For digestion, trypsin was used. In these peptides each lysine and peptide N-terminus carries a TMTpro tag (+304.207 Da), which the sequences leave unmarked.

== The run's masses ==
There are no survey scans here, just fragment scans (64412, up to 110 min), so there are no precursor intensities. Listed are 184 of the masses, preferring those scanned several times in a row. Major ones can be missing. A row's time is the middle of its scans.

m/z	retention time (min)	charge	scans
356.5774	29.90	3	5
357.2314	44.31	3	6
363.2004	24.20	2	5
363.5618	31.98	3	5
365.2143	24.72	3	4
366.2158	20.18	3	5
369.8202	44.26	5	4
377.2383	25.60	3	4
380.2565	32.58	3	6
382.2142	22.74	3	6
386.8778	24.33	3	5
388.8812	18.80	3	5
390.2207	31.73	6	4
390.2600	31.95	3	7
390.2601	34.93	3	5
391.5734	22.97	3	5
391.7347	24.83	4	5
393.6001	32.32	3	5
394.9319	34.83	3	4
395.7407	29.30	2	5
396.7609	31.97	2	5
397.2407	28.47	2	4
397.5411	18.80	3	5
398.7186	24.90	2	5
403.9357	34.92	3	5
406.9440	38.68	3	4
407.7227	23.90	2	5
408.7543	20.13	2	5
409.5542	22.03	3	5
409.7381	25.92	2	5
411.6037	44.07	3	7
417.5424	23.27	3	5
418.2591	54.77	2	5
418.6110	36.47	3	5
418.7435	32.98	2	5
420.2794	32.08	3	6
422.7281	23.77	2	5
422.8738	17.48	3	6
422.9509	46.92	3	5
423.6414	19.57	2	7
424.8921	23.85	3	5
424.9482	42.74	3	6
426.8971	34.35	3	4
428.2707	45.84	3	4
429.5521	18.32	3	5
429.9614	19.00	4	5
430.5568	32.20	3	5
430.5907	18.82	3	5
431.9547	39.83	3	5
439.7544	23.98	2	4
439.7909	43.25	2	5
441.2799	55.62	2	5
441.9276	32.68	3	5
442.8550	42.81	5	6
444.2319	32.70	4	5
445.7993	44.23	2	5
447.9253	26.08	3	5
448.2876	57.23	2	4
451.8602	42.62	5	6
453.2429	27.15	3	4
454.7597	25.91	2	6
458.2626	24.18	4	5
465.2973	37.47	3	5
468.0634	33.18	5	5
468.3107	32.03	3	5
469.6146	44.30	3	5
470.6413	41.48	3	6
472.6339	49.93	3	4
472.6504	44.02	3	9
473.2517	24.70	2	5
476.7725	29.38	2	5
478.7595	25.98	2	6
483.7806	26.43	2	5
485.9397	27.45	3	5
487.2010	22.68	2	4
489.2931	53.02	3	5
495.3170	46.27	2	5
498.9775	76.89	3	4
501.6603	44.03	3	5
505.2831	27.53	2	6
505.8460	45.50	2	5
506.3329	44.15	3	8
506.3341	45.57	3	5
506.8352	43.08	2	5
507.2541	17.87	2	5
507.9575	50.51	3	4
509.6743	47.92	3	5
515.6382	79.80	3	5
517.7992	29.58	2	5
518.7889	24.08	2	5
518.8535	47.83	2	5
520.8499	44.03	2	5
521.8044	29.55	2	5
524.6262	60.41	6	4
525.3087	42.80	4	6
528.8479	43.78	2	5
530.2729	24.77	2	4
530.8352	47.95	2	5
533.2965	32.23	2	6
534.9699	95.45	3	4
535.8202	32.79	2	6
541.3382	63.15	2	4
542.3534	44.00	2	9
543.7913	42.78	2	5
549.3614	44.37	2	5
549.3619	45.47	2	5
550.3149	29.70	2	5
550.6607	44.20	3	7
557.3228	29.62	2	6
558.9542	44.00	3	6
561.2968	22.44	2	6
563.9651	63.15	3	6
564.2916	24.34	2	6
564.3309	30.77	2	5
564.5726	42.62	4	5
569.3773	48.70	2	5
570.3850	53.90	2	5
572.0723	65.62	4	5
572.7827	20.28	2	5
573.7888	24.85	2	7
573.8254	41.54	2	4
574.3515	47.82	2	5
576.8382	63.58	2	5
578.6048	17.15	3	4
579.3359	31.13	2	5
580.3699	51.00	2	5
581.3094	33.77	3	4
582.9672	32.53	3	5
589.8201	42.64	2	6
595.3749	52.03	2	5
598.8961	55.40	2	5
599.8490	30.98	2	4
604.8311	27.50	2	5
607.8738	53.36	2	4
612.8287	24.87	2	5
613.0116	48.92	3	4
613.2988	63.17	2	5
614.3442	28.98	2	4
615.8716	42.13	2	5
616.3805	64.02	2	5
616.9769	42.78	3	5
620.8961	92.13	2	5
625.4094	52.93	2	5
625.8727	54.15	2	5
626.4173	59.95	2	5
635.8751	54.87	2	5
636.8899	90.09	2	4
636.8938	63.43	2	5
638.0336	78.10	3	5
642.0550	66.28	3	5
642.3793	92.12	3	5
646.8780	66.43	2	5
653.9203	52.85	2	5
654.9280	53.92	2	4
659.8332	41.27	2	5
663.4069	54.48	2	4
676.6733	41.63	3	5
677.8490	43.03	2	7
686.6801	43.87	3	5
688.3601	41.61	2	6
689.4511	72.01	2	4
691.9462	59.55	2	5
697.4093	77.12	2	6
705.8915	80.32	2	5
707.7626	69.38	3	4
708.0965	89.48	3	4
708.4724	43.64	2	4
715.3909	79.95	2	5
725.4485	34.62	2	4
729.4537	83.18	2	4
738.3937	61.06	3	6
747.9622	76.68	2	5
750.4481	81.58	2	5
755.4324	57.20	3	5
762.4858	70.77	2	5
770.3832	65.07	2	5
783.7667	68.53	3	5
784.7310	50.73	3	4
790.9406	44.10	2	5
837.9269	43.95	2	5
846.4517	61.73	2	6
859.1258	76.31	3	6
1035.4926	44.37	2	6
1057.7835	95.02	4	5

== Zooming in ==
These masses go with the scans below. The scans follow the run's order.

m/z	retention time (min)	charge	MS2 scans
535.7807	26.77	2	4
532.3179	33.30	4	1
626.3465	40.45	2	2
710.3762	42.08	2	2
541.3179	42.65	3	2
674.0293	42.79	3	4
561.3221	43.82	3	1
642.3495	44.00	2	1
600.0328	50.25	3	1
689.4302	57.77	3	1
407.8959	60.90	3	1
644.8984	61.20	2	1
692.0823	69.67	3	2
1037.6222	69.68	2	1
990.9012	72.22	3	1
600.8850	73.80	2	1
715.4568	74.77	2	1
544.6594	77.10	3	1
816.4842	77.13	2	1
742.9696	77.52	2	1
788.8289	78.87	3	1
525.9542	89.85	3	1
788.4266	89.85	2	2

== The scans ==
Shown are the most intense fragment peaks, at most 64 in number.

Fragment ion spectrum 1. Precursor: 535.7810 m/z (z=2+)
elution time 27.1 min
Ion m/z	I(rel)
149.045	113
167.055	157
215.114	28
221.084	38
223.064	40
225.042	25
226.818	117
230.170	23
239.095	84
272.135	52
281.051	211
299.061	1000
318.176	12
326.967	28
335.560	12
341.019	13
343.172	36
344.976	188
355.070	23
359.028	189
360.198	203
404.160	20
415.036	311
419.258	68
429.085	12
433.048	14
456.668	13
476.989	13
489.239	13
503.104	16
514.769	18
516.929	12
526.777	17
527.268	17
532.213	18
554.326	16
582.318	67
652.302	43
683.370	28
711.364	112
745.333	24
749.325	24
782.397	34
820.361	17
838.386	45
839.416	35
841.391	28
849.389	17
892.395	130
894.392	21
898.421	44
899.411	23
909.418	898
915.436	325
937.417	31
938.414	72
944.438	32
Best candidate: NYEAGGR
How sure: 90%
Other candidates: nothing close
Fragment matches: 215.114 y2-17, 272.135 y3-17, 343.172 y4-17, 360.198 y4, 419.258 b1, 489.239 y5, 526.777 precursor-18(2+), 527.268 precursor-17(2+), 554.326 a2, 582.318 b2, 652.302 y6, 683.370 a3, 711.364 b3, 782.397 b4, 839.416 b5

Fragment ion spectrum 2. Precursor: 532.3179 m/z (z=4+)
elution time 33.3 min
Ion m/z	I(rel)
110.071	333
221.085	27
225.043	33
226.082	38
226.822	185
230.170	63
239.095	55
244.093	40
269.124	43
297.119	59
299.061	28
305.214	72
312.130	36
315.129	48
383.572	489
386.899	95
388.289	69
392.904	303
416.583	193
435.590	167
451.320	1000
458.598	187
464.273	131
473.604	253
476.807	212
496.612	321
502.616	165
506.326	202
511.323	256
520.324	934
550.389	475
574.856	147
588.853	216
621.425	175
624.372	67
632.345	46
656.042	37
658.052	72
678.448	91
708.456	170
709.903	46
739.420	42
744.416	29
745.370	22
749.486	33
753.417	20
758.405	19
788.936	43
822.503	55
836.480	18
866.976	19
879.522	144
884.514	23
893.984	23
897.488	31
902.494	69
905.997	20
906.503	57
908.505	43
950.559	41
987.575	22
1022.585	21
Best candidate: KGASSHAGNSAVK
How sure: 99%
Other candidates: nothing close
Fragment matches: 110.071 imm. H, 305.214 whole tag, 312.130 internal-SSH, 392.904 b6(3+), 416.583 b7(3+), 435.590 b8(3+), 451.320 y1, 473.604 b9(3+), 476.807 b4(2+), 502.616 b10(3+), 511.323 b5-18(2+), 520.324 b5(2+), 550.389 y2, 588.853 b6(2+), 621.425 y3, 624.372 b7(2+), 708.456 y4, 709.903 b9(2+), 744.416 b10-18(2+), 753.417 b10(2+), 788.936 b11(2+), 822.503 y5, 879.522 y6, 950.559 y7

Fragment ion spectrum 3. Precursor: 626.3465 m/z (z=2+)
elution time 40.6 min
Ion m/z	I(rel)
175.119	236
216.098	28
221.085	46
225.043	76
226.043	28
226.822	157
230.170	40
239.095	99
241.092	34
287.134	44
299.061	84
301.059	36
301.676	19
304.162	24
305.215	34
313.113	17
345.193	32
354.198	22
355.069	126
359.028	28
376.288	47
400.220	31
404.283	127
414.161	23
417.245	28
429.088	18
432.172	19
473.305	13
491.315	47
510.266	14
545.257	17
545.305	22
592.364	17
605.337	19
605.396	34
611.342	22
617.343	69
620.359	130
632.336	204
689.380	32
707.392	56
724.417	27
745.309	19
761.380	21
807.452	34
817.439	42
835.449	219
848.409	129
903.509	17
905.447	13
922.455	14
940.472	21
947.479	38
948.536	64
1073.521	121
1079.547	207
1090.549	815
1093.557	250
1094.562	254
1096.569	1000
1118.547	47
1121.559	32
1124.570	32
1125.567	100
Best candidate: VSESQLER
How sure: 99%
Other candidates: nothing close
Fragment matches: 175.119 y1, 287.134 y2-17, 304.162 y2, 305.215 whole tag, 376.288 a1, 400.220 y3-17, 404.283 b1, 417.245 y3, 432.172 internal-SESQ, 473.305 b2-18, 491.315 b2, 545.305 y4, 592.364 a3, 617.343 precursor-18(2+), 620.359 b3, 632.336 y5, 689.380 b4-18, 707.392 b4, 761.380 y6, 807.452 a5, 817.439 b5-18, 835.449 b5, 848.409 y7, 948.536 b6

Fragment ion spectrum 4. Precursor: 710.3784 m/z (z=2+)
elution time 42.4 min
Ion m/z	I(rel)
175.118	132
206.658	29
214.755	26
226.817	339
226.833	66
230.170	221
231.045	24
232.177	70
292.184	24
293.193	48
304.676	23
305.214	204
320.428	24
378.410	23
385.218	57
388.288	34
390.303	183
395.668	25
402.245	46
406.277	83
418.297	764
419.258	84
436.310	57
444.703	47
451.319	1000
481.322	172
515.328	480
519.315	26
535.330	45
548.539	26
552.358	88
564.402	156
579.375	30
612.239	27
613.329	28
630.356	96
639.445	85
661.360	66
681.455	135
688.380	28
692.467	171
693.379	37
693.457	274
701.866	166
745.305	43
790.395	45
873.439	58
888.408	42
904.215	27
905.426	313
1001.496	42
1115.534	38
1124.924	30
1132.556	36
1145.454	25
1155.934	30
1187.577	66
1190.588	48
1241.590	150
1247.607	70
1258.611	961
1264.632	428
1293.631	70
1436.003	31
Best candidate: NQNEDLNLR
How sure: 99%
Other candidates: nothing close
Fragment matches: 175.118 y1, 305.214 whole tag, 385.218 y3-17, 402.245 y3, 419.258 b1, 515.328 y4, 519.315 a2, 613.329 y5-17, 630.356 y5, 661.360 b3, 701.866 precursor-17(2+), 790.395 b4, 873.439 y7, 888.408 b5-17, 905.426 b5, 1001.496 y8, 1115.534 b7-17, 1132.556 b7

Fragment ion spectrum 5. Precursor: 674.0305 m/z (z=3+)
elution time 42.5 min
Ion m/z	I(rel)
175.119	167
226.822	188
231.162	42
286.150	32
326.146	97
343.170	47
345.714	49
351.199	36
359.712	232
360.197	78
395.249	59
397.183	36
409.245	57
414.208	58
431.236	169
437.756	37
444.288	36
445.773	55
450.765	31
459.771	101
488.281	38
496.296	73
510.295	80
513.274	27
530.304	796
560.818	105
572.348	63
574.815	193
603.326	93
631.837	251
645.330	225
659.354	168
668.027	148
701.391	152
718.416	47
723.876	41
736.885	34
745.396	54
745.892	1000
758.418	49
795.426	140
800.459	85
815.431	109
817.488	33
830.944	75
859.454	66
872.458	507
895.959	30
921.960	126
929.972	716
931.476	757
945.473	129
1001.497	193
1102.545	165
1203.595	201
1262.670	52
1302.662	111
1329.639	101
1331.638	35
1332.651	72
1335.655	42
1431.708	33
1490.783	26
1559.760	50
Best candidate: RQEVTTEGGLDVAGQR
How sure: 99%
Other candidates: nothing close
Fragment matches: 175.119 y1, 231.162 b1(2+), 286.150 y2-17, 343.170 y3-17, 351.199 b3-17(2+), 359.712 b3(2+), 360.197 y3, 409.245 b4(2+), 414.208 y4-17, 431.236 y4, 450.765 b5-18(2+), 459.771 b5(2+), 510.295 b6(2+), 513.274 y5-17, 530.304 y5, 572.348 b2-17, 574.815 b7(2+), 603.326 b8(2+), 631.837 b9(2+), 645.330 y6, 668.027 precursor-18(3+), 701.391 b3-17, 718.416 b3, 736.885 b11-18(2+), 745.892 b11(2+), 758.418 y7, 795.426 b12(2+), 800.459 b4-17, 815.431 y8, 817.488 b4, 830.944 b13(2+), 859.454 b14(2+), 872.458 y9, 1001.497 y10, 1102.545 y11, 1203.595 y12, 1262.670 b9, 1302.662 y13, 1431.708 y14, 1490.783 b11, 1559.760 y15

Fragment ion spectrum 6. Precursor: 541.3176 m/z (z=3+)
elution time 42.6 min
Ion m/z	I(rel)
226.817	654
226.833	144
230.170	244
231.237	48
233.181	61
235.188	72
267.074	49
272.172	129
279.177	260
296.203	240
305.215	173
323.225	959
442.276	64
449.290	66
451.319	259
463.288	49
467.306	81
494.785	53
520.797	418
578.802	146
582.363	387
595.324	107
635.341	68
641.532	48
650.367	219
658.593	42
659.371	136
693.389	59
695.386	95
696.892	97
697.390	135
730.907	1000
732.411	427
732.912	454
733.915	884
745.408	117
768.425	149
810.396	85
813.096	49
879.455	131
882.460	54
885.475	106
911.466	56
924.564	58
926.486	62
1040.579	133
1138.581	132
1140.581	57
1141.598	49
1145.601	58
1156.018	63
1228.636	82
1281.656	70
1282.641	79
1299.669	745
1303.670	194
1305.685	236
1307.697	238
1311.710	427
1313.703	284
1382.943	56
Best candidate: unassigned

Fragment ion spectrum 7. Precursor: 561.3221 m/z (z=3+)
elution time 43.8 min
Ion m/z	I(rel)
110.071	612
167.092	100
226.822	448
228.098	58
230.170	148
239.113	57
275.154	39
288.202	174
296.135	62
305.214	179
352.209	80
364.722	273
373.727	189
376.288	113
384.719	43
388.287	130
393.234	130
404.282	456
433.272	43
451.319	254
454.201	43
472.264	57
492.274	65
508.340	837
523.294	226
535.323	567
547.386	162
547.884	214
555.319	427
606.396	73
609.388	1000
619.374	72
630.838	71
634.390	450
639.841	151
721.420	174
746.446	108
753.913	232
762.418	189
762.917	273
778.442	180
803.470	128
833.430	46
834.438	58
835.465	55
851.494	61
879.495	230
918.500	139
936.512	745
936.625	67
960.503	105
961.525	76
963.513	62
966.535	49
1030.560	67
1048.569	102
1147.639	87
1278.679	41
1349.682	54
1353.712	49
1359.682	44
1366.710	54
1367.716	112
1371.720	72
Best candidate: VMVSGTGHTGK
How sure: 99%
Other candidates: nothing close
Fragment matches: 110.071 imm. H, 239.113 internal-HT, 296.135 internal-TGH, 305.214 whole tag, 364.722 y4-18(2+), 373.727 y4(2+), 376.288 a1, 393.234 y5-18(2+), 404.282 b1, 451.319 y1, 472.264 y7-18(2+), 508.340 y2, 535.323 b2, 555.319 precursor-18(3+), 606.396 a3, 609.388 y3, 630.838 y10-18(2+), 634.390 b3, 639.841 y10(2+), 721.420 b4, 746.446 y4, 778.442 b5, 803.470 y5, 851.494 a6, 879.495 b6, 918.500 b7-18, 936.512 b7, 1030.560 y8-18, 1048.569 y8, 1147.639 y9, 1278.679 y10

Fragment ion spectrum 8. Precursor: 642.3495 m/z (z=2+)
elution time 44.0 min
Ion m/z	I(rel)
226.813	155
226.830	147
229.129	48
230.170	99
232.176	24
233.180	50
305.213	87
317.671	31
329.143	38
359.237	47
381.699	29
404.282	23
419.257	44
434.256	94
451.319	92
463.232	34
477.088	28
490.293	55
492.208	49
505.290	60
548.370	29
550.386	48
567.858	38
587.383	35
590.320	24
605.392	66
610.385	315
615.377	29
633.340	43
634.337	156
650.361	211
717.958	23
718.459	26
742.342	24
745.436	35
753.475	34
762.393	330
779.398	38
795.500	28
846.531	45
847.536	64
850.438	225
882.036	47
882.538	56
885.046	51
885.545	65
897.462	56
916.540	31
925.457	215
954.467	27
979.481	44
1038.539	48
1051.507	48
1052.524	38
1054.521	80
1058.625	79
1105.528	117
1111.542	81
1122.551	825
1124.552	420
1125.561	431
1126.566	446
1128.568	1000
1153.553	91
Best candidate: EAEQYIAR
How sure: 99%
Other candidates: nothing close
Fragment matches: 229.129 y2-17, 305.213 whole tag, 329.143 internal-AEQ, 359.237 y3, 434.256 b1, 492.208 internal-AEQY, 505.290 b2, 633.340 precursor-18(2+), 634.337 b3, 650.361 y5, 762.393 b4, 779.398 y6, 850.438 y7, 897.462 a5, 925.457 b5, 1038.539 b6

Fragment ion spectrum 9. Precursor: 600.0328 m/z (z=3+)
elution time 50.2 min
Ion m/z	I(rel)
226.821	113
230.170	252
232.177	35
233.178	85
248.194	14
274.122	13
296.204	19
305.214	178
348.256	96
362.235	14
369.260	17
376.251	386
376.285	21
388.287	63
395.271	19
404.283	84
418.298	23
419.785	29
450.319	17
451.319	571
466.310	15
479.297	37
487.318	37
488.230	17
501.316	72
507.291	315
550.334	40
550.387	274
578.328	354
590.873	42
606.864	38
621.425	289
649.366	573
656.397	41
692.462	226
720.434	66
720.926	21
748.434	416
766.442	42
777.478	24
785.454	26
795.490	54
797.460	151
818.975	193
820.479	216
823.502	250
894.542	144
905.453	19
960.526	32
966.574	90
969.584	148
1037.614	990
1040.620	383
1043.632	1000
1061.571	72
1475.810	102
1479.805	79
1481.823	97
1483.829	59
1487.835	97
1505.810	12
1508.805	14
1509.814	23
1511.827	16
Best candidate: KTYPGGVQALR
How sure: 75%
Other candidates: other, probability 25%
Fragment matches: 305.214 whole tag, 369.260 b1(2+), 419.785 b2(2+), 501.316 b3(2+), 606.864 b6(2+), 656.397 b7(2+), 720.434 b8(2+), 797.460 y8, 960.526 y9, 1061.571 y10

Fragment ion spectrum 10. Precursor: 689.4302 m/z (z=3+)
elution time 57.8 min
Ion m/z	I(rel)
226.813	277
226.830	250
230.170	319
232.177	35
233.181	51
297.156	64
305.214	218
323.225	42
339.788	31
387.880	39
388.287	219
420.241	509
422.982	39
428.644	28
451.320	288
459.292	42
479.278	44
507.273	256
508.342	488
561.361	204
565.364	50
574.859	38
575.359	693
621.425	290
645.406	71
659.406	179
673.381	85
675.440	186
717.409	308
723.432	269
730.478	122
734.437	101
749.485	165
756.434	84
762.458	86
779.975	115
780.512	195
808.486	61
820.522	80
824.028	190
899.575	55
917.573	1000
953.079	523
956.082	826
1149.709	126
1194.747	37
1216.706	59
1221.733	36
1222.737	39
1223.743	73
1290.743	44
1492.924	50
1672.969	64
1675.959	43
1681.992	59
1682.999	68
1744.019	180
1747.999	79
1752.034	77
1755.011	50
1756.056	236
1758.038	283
Best candidate: DSPIKPAQLGK
How sure: 99%
Other candidates: nothing close
Fragment matches: 297.156 internal-PAQ, 305.214 whole tag, 420.241 b1, 451.320 y1, 459.292 y6(2+), 479.278 a2, 507.273 b2, 508.342 y2, 575.359 b5(2+), 621.425 y3, 659.406 b7(2+), 675.440 y7(2+), 717.409 b4, 723.432 b8(2+), 730.478 internal-SPIK, 749.485 y4, 779.975 b9(2+), 780.512 y9(2+), 808.486 b10(2+), 820.522 y5, 824.028 y10(2+), 917.573 y6, 1149.709 b5

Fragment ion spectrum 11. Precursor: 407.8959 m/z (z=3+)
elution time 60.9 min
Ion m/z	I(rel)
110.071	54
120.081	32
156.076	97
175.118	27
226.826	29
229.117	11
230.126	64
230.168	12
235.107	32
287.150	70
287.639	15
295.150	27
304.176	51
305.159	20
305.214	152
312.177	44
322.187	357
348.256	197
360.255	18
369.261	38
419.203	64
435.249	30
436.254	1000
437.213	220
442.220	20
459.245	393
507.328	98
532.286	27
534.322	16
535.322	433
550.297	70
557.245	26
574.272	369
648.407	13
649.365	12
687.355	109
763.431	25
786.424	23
Best candidate: MVIDFRH
How sure: 99%
Other candidates: nothing close
Fragment matches: 110.071 imm. H, 120.081 imm. F, 156.076 y1, 229.117 internal-ID, 230.126 y3(2+), 287.639 y4(2+), 295.150 y2-17, 304.176 internal-FR, 305.214 whole tag, 312.177 y2, 419.203 internal-DFR, 436.254 b1, 442.220 y3-17, 459.245 y3, 507.328 a2, 532.286 internal-IDFR, 535.322 b2, 557.245 y4-17, 574.272 y4, 648.407 b3, 687.355 y5, 763.431 b4, 786.424 y6

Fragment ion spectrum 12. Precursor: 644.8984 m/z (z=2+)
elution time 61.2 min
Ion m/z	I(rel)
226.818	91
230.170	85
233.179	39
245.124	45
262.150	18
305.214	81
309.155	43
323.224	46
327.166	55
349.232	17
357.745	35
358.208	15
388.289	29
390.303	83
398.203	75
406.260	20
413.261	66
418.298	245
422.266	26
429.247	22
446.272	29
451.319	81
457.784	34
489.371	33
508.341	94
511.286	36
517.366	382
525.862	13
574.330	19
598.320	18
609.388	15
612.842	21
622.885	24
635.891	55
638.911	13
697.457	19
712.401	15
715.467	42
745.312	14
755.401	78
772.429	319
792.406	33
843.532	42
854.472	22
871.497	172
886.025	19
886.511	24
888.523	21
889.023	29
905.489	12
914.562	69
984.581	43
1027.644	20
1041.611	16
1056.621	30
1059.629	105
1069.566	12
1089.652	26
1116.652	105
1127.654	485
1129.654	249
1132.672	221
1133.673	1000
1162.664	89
Best candidate: LVPTQALSR
How sure: 99%
Other candidates: nothing close
Fragment matches: 245.124 y2-17, 262.150 y2, 305.214 whole tag, 309.155 internal-PTQ-18, 327.166 internal-PTQ, 358.208 y3-17, 390.303 a1, 398.203 internal-PTQA, 418.298 b1, 429.247 y4-17, 446.272 y4, 489.371 a2, 511.286 internal-PTQAL, 517.366 b2, 574.330 y5, 598.320 internal-PTQALS, 635.891 precursor-18(2+), 697.457 b4-18, 715.467 b4, 755.401 y7-17, 772.429 y7, 843.532 b5, 854.472 y8-17, 871.497 y8, 914.562 b6, 1027.644 b7

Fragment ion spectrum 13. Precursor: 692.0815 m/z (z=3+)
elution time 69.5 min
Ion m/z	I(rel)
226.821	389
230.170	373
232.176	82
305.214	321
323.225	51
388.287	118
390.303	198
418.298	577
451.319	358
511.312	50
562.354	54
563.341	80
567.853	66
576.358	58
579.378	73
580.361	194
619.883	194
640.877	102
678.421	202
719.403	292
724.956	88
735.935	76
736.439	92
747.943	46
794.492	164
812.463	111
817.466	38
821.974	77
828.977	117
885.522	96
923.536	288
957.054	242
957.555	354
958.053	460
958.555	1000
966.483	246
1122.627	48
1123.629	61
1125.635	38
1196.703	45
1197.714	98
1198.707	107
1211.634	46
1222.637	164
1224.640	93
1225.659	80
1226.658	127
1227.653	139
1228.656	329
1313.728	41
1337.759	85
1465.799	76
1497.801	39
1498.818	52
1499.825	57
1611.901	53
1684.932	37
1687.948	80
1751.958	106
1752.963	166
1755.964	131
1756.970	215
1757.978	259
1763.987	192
Best candidate: LWDKETLEK
How sure: 99%
Other candidates: nothing close
Fragment matches: 305.214 whole tag, 390.303 a1, 418.298 b1, 451.319 y1, 562.354 y2-18, 576.358 b4(2+), 580.361 y2, 640.877 b5(2+), 678.421 y6(2+), 719.403 b3, 735.935 y7(2+), 736.439 y7(2+) iso1, 747.943 b7(2+), 794.492 y4, 812.463 b8(2+), 828.977 y8(2+), 923.536 y5

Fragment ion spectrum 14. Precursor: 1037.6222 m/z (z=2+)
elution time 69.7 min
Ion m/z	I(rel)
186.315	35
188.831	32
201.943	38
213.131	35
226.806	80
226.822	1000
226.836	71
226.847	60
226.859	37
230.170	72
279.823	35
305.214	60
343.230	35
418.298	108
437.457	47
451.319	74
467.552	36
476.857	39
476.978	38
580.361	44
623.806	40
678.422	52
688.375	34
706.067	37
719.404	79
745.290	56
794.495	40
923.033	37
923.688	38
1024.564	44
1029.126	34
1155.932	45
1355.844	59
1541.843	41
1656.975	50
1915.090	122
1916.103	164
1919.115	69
Same neutral mass as scan 13, at another charge and at about the same time. The peaks in common include that scan's b1, b3, y1, y2, y4 and y6(2+).
Best candidate: LWDKETLEK
How sure: 99%
Other candidates: nothing close
Fragment matches: 305.214 whole tag, 418.298 b1, 451.319 y1, 580.361 y2, 678.422 y6(2+), 719.404 b3, 794.495 y4, 1355.844 y6

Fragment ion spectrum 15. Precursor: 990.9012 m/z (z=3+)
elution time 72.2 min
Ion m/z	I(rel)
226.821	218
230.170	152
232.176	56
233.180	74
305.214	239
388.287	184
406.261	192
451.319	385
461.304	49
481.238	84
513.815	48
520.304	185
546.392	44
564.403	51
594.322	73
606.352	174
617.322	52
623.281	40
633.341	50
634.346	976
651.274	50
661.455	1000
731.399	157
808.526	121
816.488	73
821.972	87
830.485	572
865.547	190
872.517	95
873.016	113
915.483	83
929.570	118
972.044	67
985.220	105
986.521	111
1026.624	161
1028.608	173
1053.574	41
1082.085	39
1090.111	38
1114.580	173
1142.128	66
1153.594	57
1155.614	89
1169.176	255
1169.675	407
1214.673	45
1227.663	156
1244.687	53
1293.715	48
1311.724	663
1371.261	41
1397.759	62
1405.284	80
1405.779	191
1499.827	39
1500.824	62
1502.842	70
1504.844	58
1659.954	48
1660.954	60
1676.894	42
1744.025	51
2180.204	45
Best candidate: TNNPPSAQIKPGEYGFPLK
How sure: 99%
Other candidates: nothing close
Fragment matches: 305.214 whole tag, 406.261 b1, 451.319 y1, 481.238 internal-PPSAQ, 520.304 b2, 546.392 y2-18, 564.403 y2, 594.322 internal-PPSAQI, 606.352 a3, 617.322 b3-17, 634.346 b3, 651.274 internal-PGEYGF, 661.455 y3, 731.399 b4, 808.526 y4, 821.972 b10-17(2+), 830.485 b10(2+), 865.547 y5, 872.517 y10(2+), 873.016 y10(2+) iso1, 915.483 b6, 929.570 internal-PSAQIK, 972.044 b13(2+), 985.220 precursor-17(3+), 986.521 b7, 1028.608 y6, 1053.574 b14(2+), 1082.085 b15(2+), 1114.580 b8, 1155.614 b16(2+), 1169.176 y16(2+), 1169.675 y16(2+) iso1, 1214.673 y8, 1227.663 b9, 1293.715 y9-18, 1311.724 y9, 1659.954 b10, 1660.954 b10 iso1, 1744.025 y10

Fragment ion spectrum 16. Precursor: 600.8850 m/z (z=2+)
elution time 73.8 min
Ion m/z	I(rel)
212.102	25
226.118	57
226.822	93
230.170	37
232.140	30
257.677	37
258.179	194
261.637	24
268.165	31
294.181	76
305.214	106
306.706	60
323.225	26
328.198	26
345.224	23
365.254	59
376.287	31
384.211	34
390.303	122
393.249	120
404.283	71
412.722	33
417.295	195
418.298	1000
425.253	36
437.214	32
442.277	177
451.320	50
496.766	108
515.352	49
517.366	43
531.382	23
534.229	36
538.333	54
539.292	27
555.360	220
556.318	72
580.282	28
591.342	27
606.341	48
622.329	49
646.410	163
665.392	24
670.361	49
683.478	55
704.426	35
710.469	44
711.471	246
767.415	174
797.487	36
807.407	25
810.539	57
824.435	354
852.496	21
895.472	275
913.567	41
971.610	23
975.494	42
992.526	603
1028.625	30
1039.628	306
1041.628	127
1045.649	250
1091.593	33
Best candidate: VLEPLGIR
How sure: 45%
Other candidates: VLEPLGLR, probability 45%
Fragment matches, taking the likeliest candidate: 305.214 whole tag, 328.198 y3-17, 345.224 y3, 376.287 a1, 404.283 b1, 517.366 b2, 538.333 y5-17, 555.360 y5, 646.410 b3, 797.487 y7, 913.567 b6
Apparently also in the isolation window: LPPVVPAGPNNPLGR [z=3] - 232.140 y2, 442.277 y4, 515.352 b2, 556.318 y5, 670.361 y6, 711.471 b4, 767.415 y7, 810.539 b5, 824.435 y8, 895.472 y9, 992.526 y10, 1091.593 y11

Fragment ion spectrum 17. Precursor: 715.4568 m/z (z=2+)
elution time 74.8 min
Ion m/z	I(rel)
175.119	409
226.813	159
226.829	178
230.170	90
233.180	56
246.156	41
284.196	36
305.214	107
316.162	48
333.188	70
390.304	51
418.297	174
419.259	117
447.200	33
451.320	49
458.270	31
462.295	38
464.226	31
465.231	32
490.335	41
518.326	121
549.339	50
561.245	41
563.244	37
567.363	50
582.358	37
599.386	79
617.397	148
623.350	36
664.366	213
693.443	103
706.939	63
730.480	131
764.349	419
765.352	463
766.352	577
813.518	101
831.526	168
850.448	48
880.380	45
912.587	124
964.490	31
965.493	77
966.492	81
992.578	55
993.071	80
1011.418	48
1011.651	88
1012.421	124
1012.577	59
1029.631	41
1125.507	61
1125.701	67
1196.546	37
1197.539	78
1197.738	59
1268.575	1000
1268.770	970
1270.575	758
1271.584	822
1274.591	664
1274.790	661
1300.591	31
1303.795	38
Best candidate: NVVLTPTILR
How sure: 99%
Other candidates: nothing close
Fragment matches: 175.119 y1, 305.214 whole tag, 419.259 b1, 490.335 a2, 518.326 b2, 582.358 y5-17, 599.386 y5, 617.397 b3, 706.939 precursor-17(2+), 730.480 b4, 813.518 y7, 831.526 b5, 912.587 y8, 1011.651 y9, 1029.631 b7

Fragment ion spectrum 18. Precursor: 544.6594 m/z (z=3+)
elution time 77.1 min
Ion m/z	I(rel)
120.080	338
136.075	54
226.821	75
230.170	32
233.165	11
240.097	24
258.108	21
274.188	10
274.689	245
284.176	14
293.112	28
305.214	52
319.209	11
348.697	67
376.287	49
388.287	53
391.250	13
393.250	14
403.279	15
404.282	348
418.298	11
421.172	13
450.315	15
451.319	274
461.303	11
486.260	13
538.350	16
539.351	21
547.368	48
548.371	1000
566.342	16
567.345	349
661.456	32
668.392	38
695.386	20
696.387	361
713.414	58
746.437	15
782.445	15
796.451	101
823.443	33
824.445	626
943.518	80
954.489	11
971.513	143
Best candidate: VYEQFLPK
How sure: 99%
Other candidates: nothing close
Fragment matches: 120.080 imm. F, 136.075 imm. Y, 240.097 internal-EQ-18, 258.108 internal-EQ, 274.689 y2(2+), 293.112 internal-YE, 305.214 whole tag, 376.287 a1, 404.282 b1, 421.172 internal-YEQ, 451.319 y1, 539.351 a2, 548.371 y2, 567.345 b2, 661.456 y3, 668.392 a3, 696.387 b3, 796.451 a4, 824.445 b4, 943.518 a5, 954.489 b5-17, 971.513 b5

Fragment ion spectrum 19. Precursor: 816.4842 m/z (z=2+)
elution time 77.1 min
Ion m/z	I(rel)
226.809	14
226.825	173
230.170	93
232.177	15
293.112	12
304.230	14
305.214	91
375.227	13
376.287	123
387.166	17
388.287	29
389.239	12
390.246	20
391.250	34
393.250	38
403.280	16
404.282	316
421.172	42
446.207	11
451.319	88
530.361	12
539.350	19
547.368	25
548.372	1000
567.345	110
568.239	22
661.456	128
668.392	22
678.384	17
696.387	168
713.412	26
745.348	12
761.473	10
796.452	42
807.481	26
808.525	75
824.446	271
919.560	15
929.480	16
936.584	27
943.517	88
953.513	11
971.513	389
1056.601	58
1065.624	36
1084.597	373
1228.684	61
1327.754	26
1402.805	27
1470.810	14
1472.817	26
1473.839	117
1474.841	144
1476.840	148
Same neutral mass as scan 18, in a different charge state and at about the same time. Recurring here: that scan's b1, b2, b3, b4, b5, y1, y2 and y3.
Best candidate: VYEQFLPK
How sure: 99%
Other candidates: nothing close
Fragment matches: 293.112 internal-YE, 305.214 whole tag, 376.287 a1, 404.282 b1, 421.172 internal-YEQ, 451.319 y1, 530.361 y2-18, 539.350 a2, 548.372 y2, 567.345 b2, 568.239 internal-YEQF, 661.456 y3, 668.392 a3, 696.387 b3, 796.452 a4, 807.481 precursor-18(2+), 808.525 y4, 824.446 b4, 919.560 y5-17, 936.584 y5, 943.517 a5, 971.513 b5, 1056.601 a6, 1065.624 y6, 1084.597 b6, 1228.684 y7

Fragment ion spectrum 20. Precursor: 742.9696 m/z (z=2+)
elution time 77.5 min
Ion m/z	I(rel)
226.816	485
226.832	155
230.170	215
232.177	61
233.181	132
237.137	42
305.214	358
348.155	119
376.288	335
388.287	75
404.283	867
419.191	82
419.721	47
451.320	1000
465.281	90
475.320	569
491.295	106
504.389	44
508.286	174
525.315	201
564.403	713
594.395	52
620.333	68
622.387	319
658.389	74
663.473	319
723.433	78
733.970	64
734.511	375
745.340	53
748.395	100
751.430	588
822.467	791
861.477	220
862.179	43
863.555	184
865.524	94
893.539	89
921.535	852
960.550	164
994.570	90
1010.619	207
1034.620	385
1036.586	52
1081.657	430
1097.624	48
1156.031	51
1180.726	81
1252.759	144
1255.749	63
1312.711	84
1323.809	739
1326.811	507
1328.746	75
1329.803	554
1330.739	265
Best candidate: VAFQ[+0.9840]AVIK
How sure: 99%
Other candidates: nothing close
Fragment matches: 305.214 whole tag, 348.155 internal-AFQ[+0.9840], 376.288 a1, 404.283 b1, 419.191 internal-AFQ[+0.9840]A, 451.320 y1, 475.320 b2, 564.403 y2, 594.395 a3, 622.387 b3, 663.473 y3, 723.433 a4, 733.970 precursor-18(2+), 734.511 y4, 751.430 b4, 822.467 b5, 863.555 y5, 893.539 a6, 921.535 b6, 1010.619 y6, 1034.620 b7, 1081.657 y7

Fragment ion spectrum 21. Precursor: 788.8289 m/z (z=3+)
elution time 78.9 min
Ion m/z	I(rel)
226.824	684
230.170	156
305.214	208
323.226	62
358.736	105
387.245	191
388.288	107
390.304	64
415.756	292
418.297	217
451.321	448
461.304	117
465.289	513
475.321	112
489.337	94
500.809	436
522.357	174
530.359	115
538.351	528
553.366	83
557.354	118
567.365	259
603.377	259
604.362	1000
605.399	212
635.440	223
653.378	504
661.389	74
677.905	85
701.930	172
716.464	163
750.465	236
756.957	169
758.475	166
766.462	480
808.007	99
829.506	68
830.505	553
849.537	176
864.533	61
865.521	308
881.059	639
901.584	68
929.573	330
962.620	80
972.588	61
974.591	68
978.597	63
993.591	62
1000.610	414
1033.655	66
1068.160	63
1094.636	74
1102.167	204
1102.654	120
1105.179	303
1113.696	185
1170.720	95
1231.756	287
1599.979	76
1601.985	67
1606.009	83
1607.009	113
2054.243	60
Best candidate: LADPKPTALVDLAK
How sure: 99%
Other candidates: nothing close
Fragment matches: 305.214 whole tag, 390.304 a1, 418.297 b1, 451.321 y1, 489.337 b2, 522.357 y2, 567.365 b5(2+), 604.362 b3, 635.440 y3, 701.930 b8(2+), 750.465 y4, 758.475 b9(2+), 808.007 b10(2+), 849.537 y5, 865.521 b11(2+), 881.059 y11(2+), 929.573 y12-18(2+), 962.620 y6, 1033.655 y7, 1231.756 y9

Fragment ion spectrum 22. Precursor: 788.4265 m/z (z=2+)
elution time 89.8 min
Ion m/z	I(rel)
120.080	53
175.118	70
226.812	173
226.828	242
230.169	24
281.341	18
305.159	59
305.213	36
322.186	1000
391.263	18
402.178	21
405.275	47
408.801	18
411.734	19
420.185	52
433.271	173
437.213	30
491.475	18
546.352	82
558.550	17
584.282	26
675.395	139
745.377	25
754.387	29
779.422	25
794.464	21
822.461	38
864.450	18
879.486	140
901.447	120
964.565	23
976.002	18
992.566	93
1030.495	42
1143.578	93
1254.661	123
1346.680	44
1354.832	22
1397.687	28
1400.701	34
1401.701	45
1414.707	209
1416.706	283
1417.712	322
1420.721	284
Best candidate: QLEFGLFDFR
How sure: 99%
Other candidates: nothing close
Fragment matches: 120.080 imm. F, 175.118 y1, 305.159 y2-17, 305.213 whole tag, 322.186 y2, 405.275 a1, 420.185 y3-17, 433.271 b1, 437.213 y3, 546.352 b2, 584.282 y4, 675.395 b3, 754.387 y6, 779.422 precursor-18(2+), 794.464 a4, 822.461 b4, 879.486 b5, 901.447 y7, 992.566 b6, 1030.495 y8, 1143.578 y9, 1254.661 b8

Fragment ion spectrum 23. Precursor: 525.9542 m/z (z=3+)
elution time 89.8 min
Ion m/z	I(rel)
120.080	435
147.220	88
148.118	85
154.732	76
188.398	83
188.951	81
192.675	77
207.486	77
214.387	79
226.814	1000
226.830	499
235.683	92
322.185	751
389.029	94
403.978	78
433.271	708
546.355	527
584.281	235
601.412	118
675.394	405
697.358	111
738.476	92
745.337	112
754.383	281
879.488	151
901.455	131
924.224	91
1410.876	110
Same neutral mass as scan 22, in a different charge state and at about the same time. Shared peaks include scan 22's b1, b2, b3, b5, y2, y4, y6 and y7.
Best candidate: QLEFGLFDFR
How sure: 99%
Other candidates: nothing close
Fragment matches: 120.080 imm. F, 322.185 y2, 433.271 b1, 546.355 b2, 584.281 y4, 675.394 b3, 697.358 y5, 754.383 y6, 879.488 b5, 901.455 y7

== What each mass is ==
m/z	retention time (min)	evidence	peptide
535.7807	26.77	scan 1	NYEAGGR
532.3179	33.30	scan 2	KGASSHAGNSAVK
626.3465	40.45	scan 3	VSESQLER
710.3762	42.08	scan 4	NQNEDLNLR
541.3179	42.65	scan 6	unknown
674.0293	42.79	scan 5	RQEVTTEGGLDVAGQR
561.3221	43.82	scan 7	VMVSGTGHTGK
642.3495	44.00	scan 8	EAEQYIAR
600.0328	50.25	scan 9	KTYPGGVQALR (uncertain)
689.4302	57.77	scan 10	DSPIKPAQLGK
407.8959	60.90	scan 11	MVIDFRH
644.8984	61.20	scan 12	LVPTQALSR
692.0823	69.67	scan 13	LWDKETLEK
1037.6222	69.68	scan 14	LWDKETLEK
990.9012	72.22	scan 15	TNNPPSAQIKPGEYGFPLK
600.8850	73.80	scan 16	VLEPLGIR (I or L uncertain)
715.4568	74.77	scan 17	NVVLTPTILR
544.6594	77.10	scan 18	VYEQFLPK
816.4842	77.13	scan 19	VYEQFLPK
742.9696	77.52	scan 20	VAFQ[+0.9840]AVIK
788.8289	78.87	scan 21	LADPKPTALVDLAK
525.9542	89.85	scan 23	QLEFGLFDFR
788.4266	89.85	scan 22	QLEFGLFDFR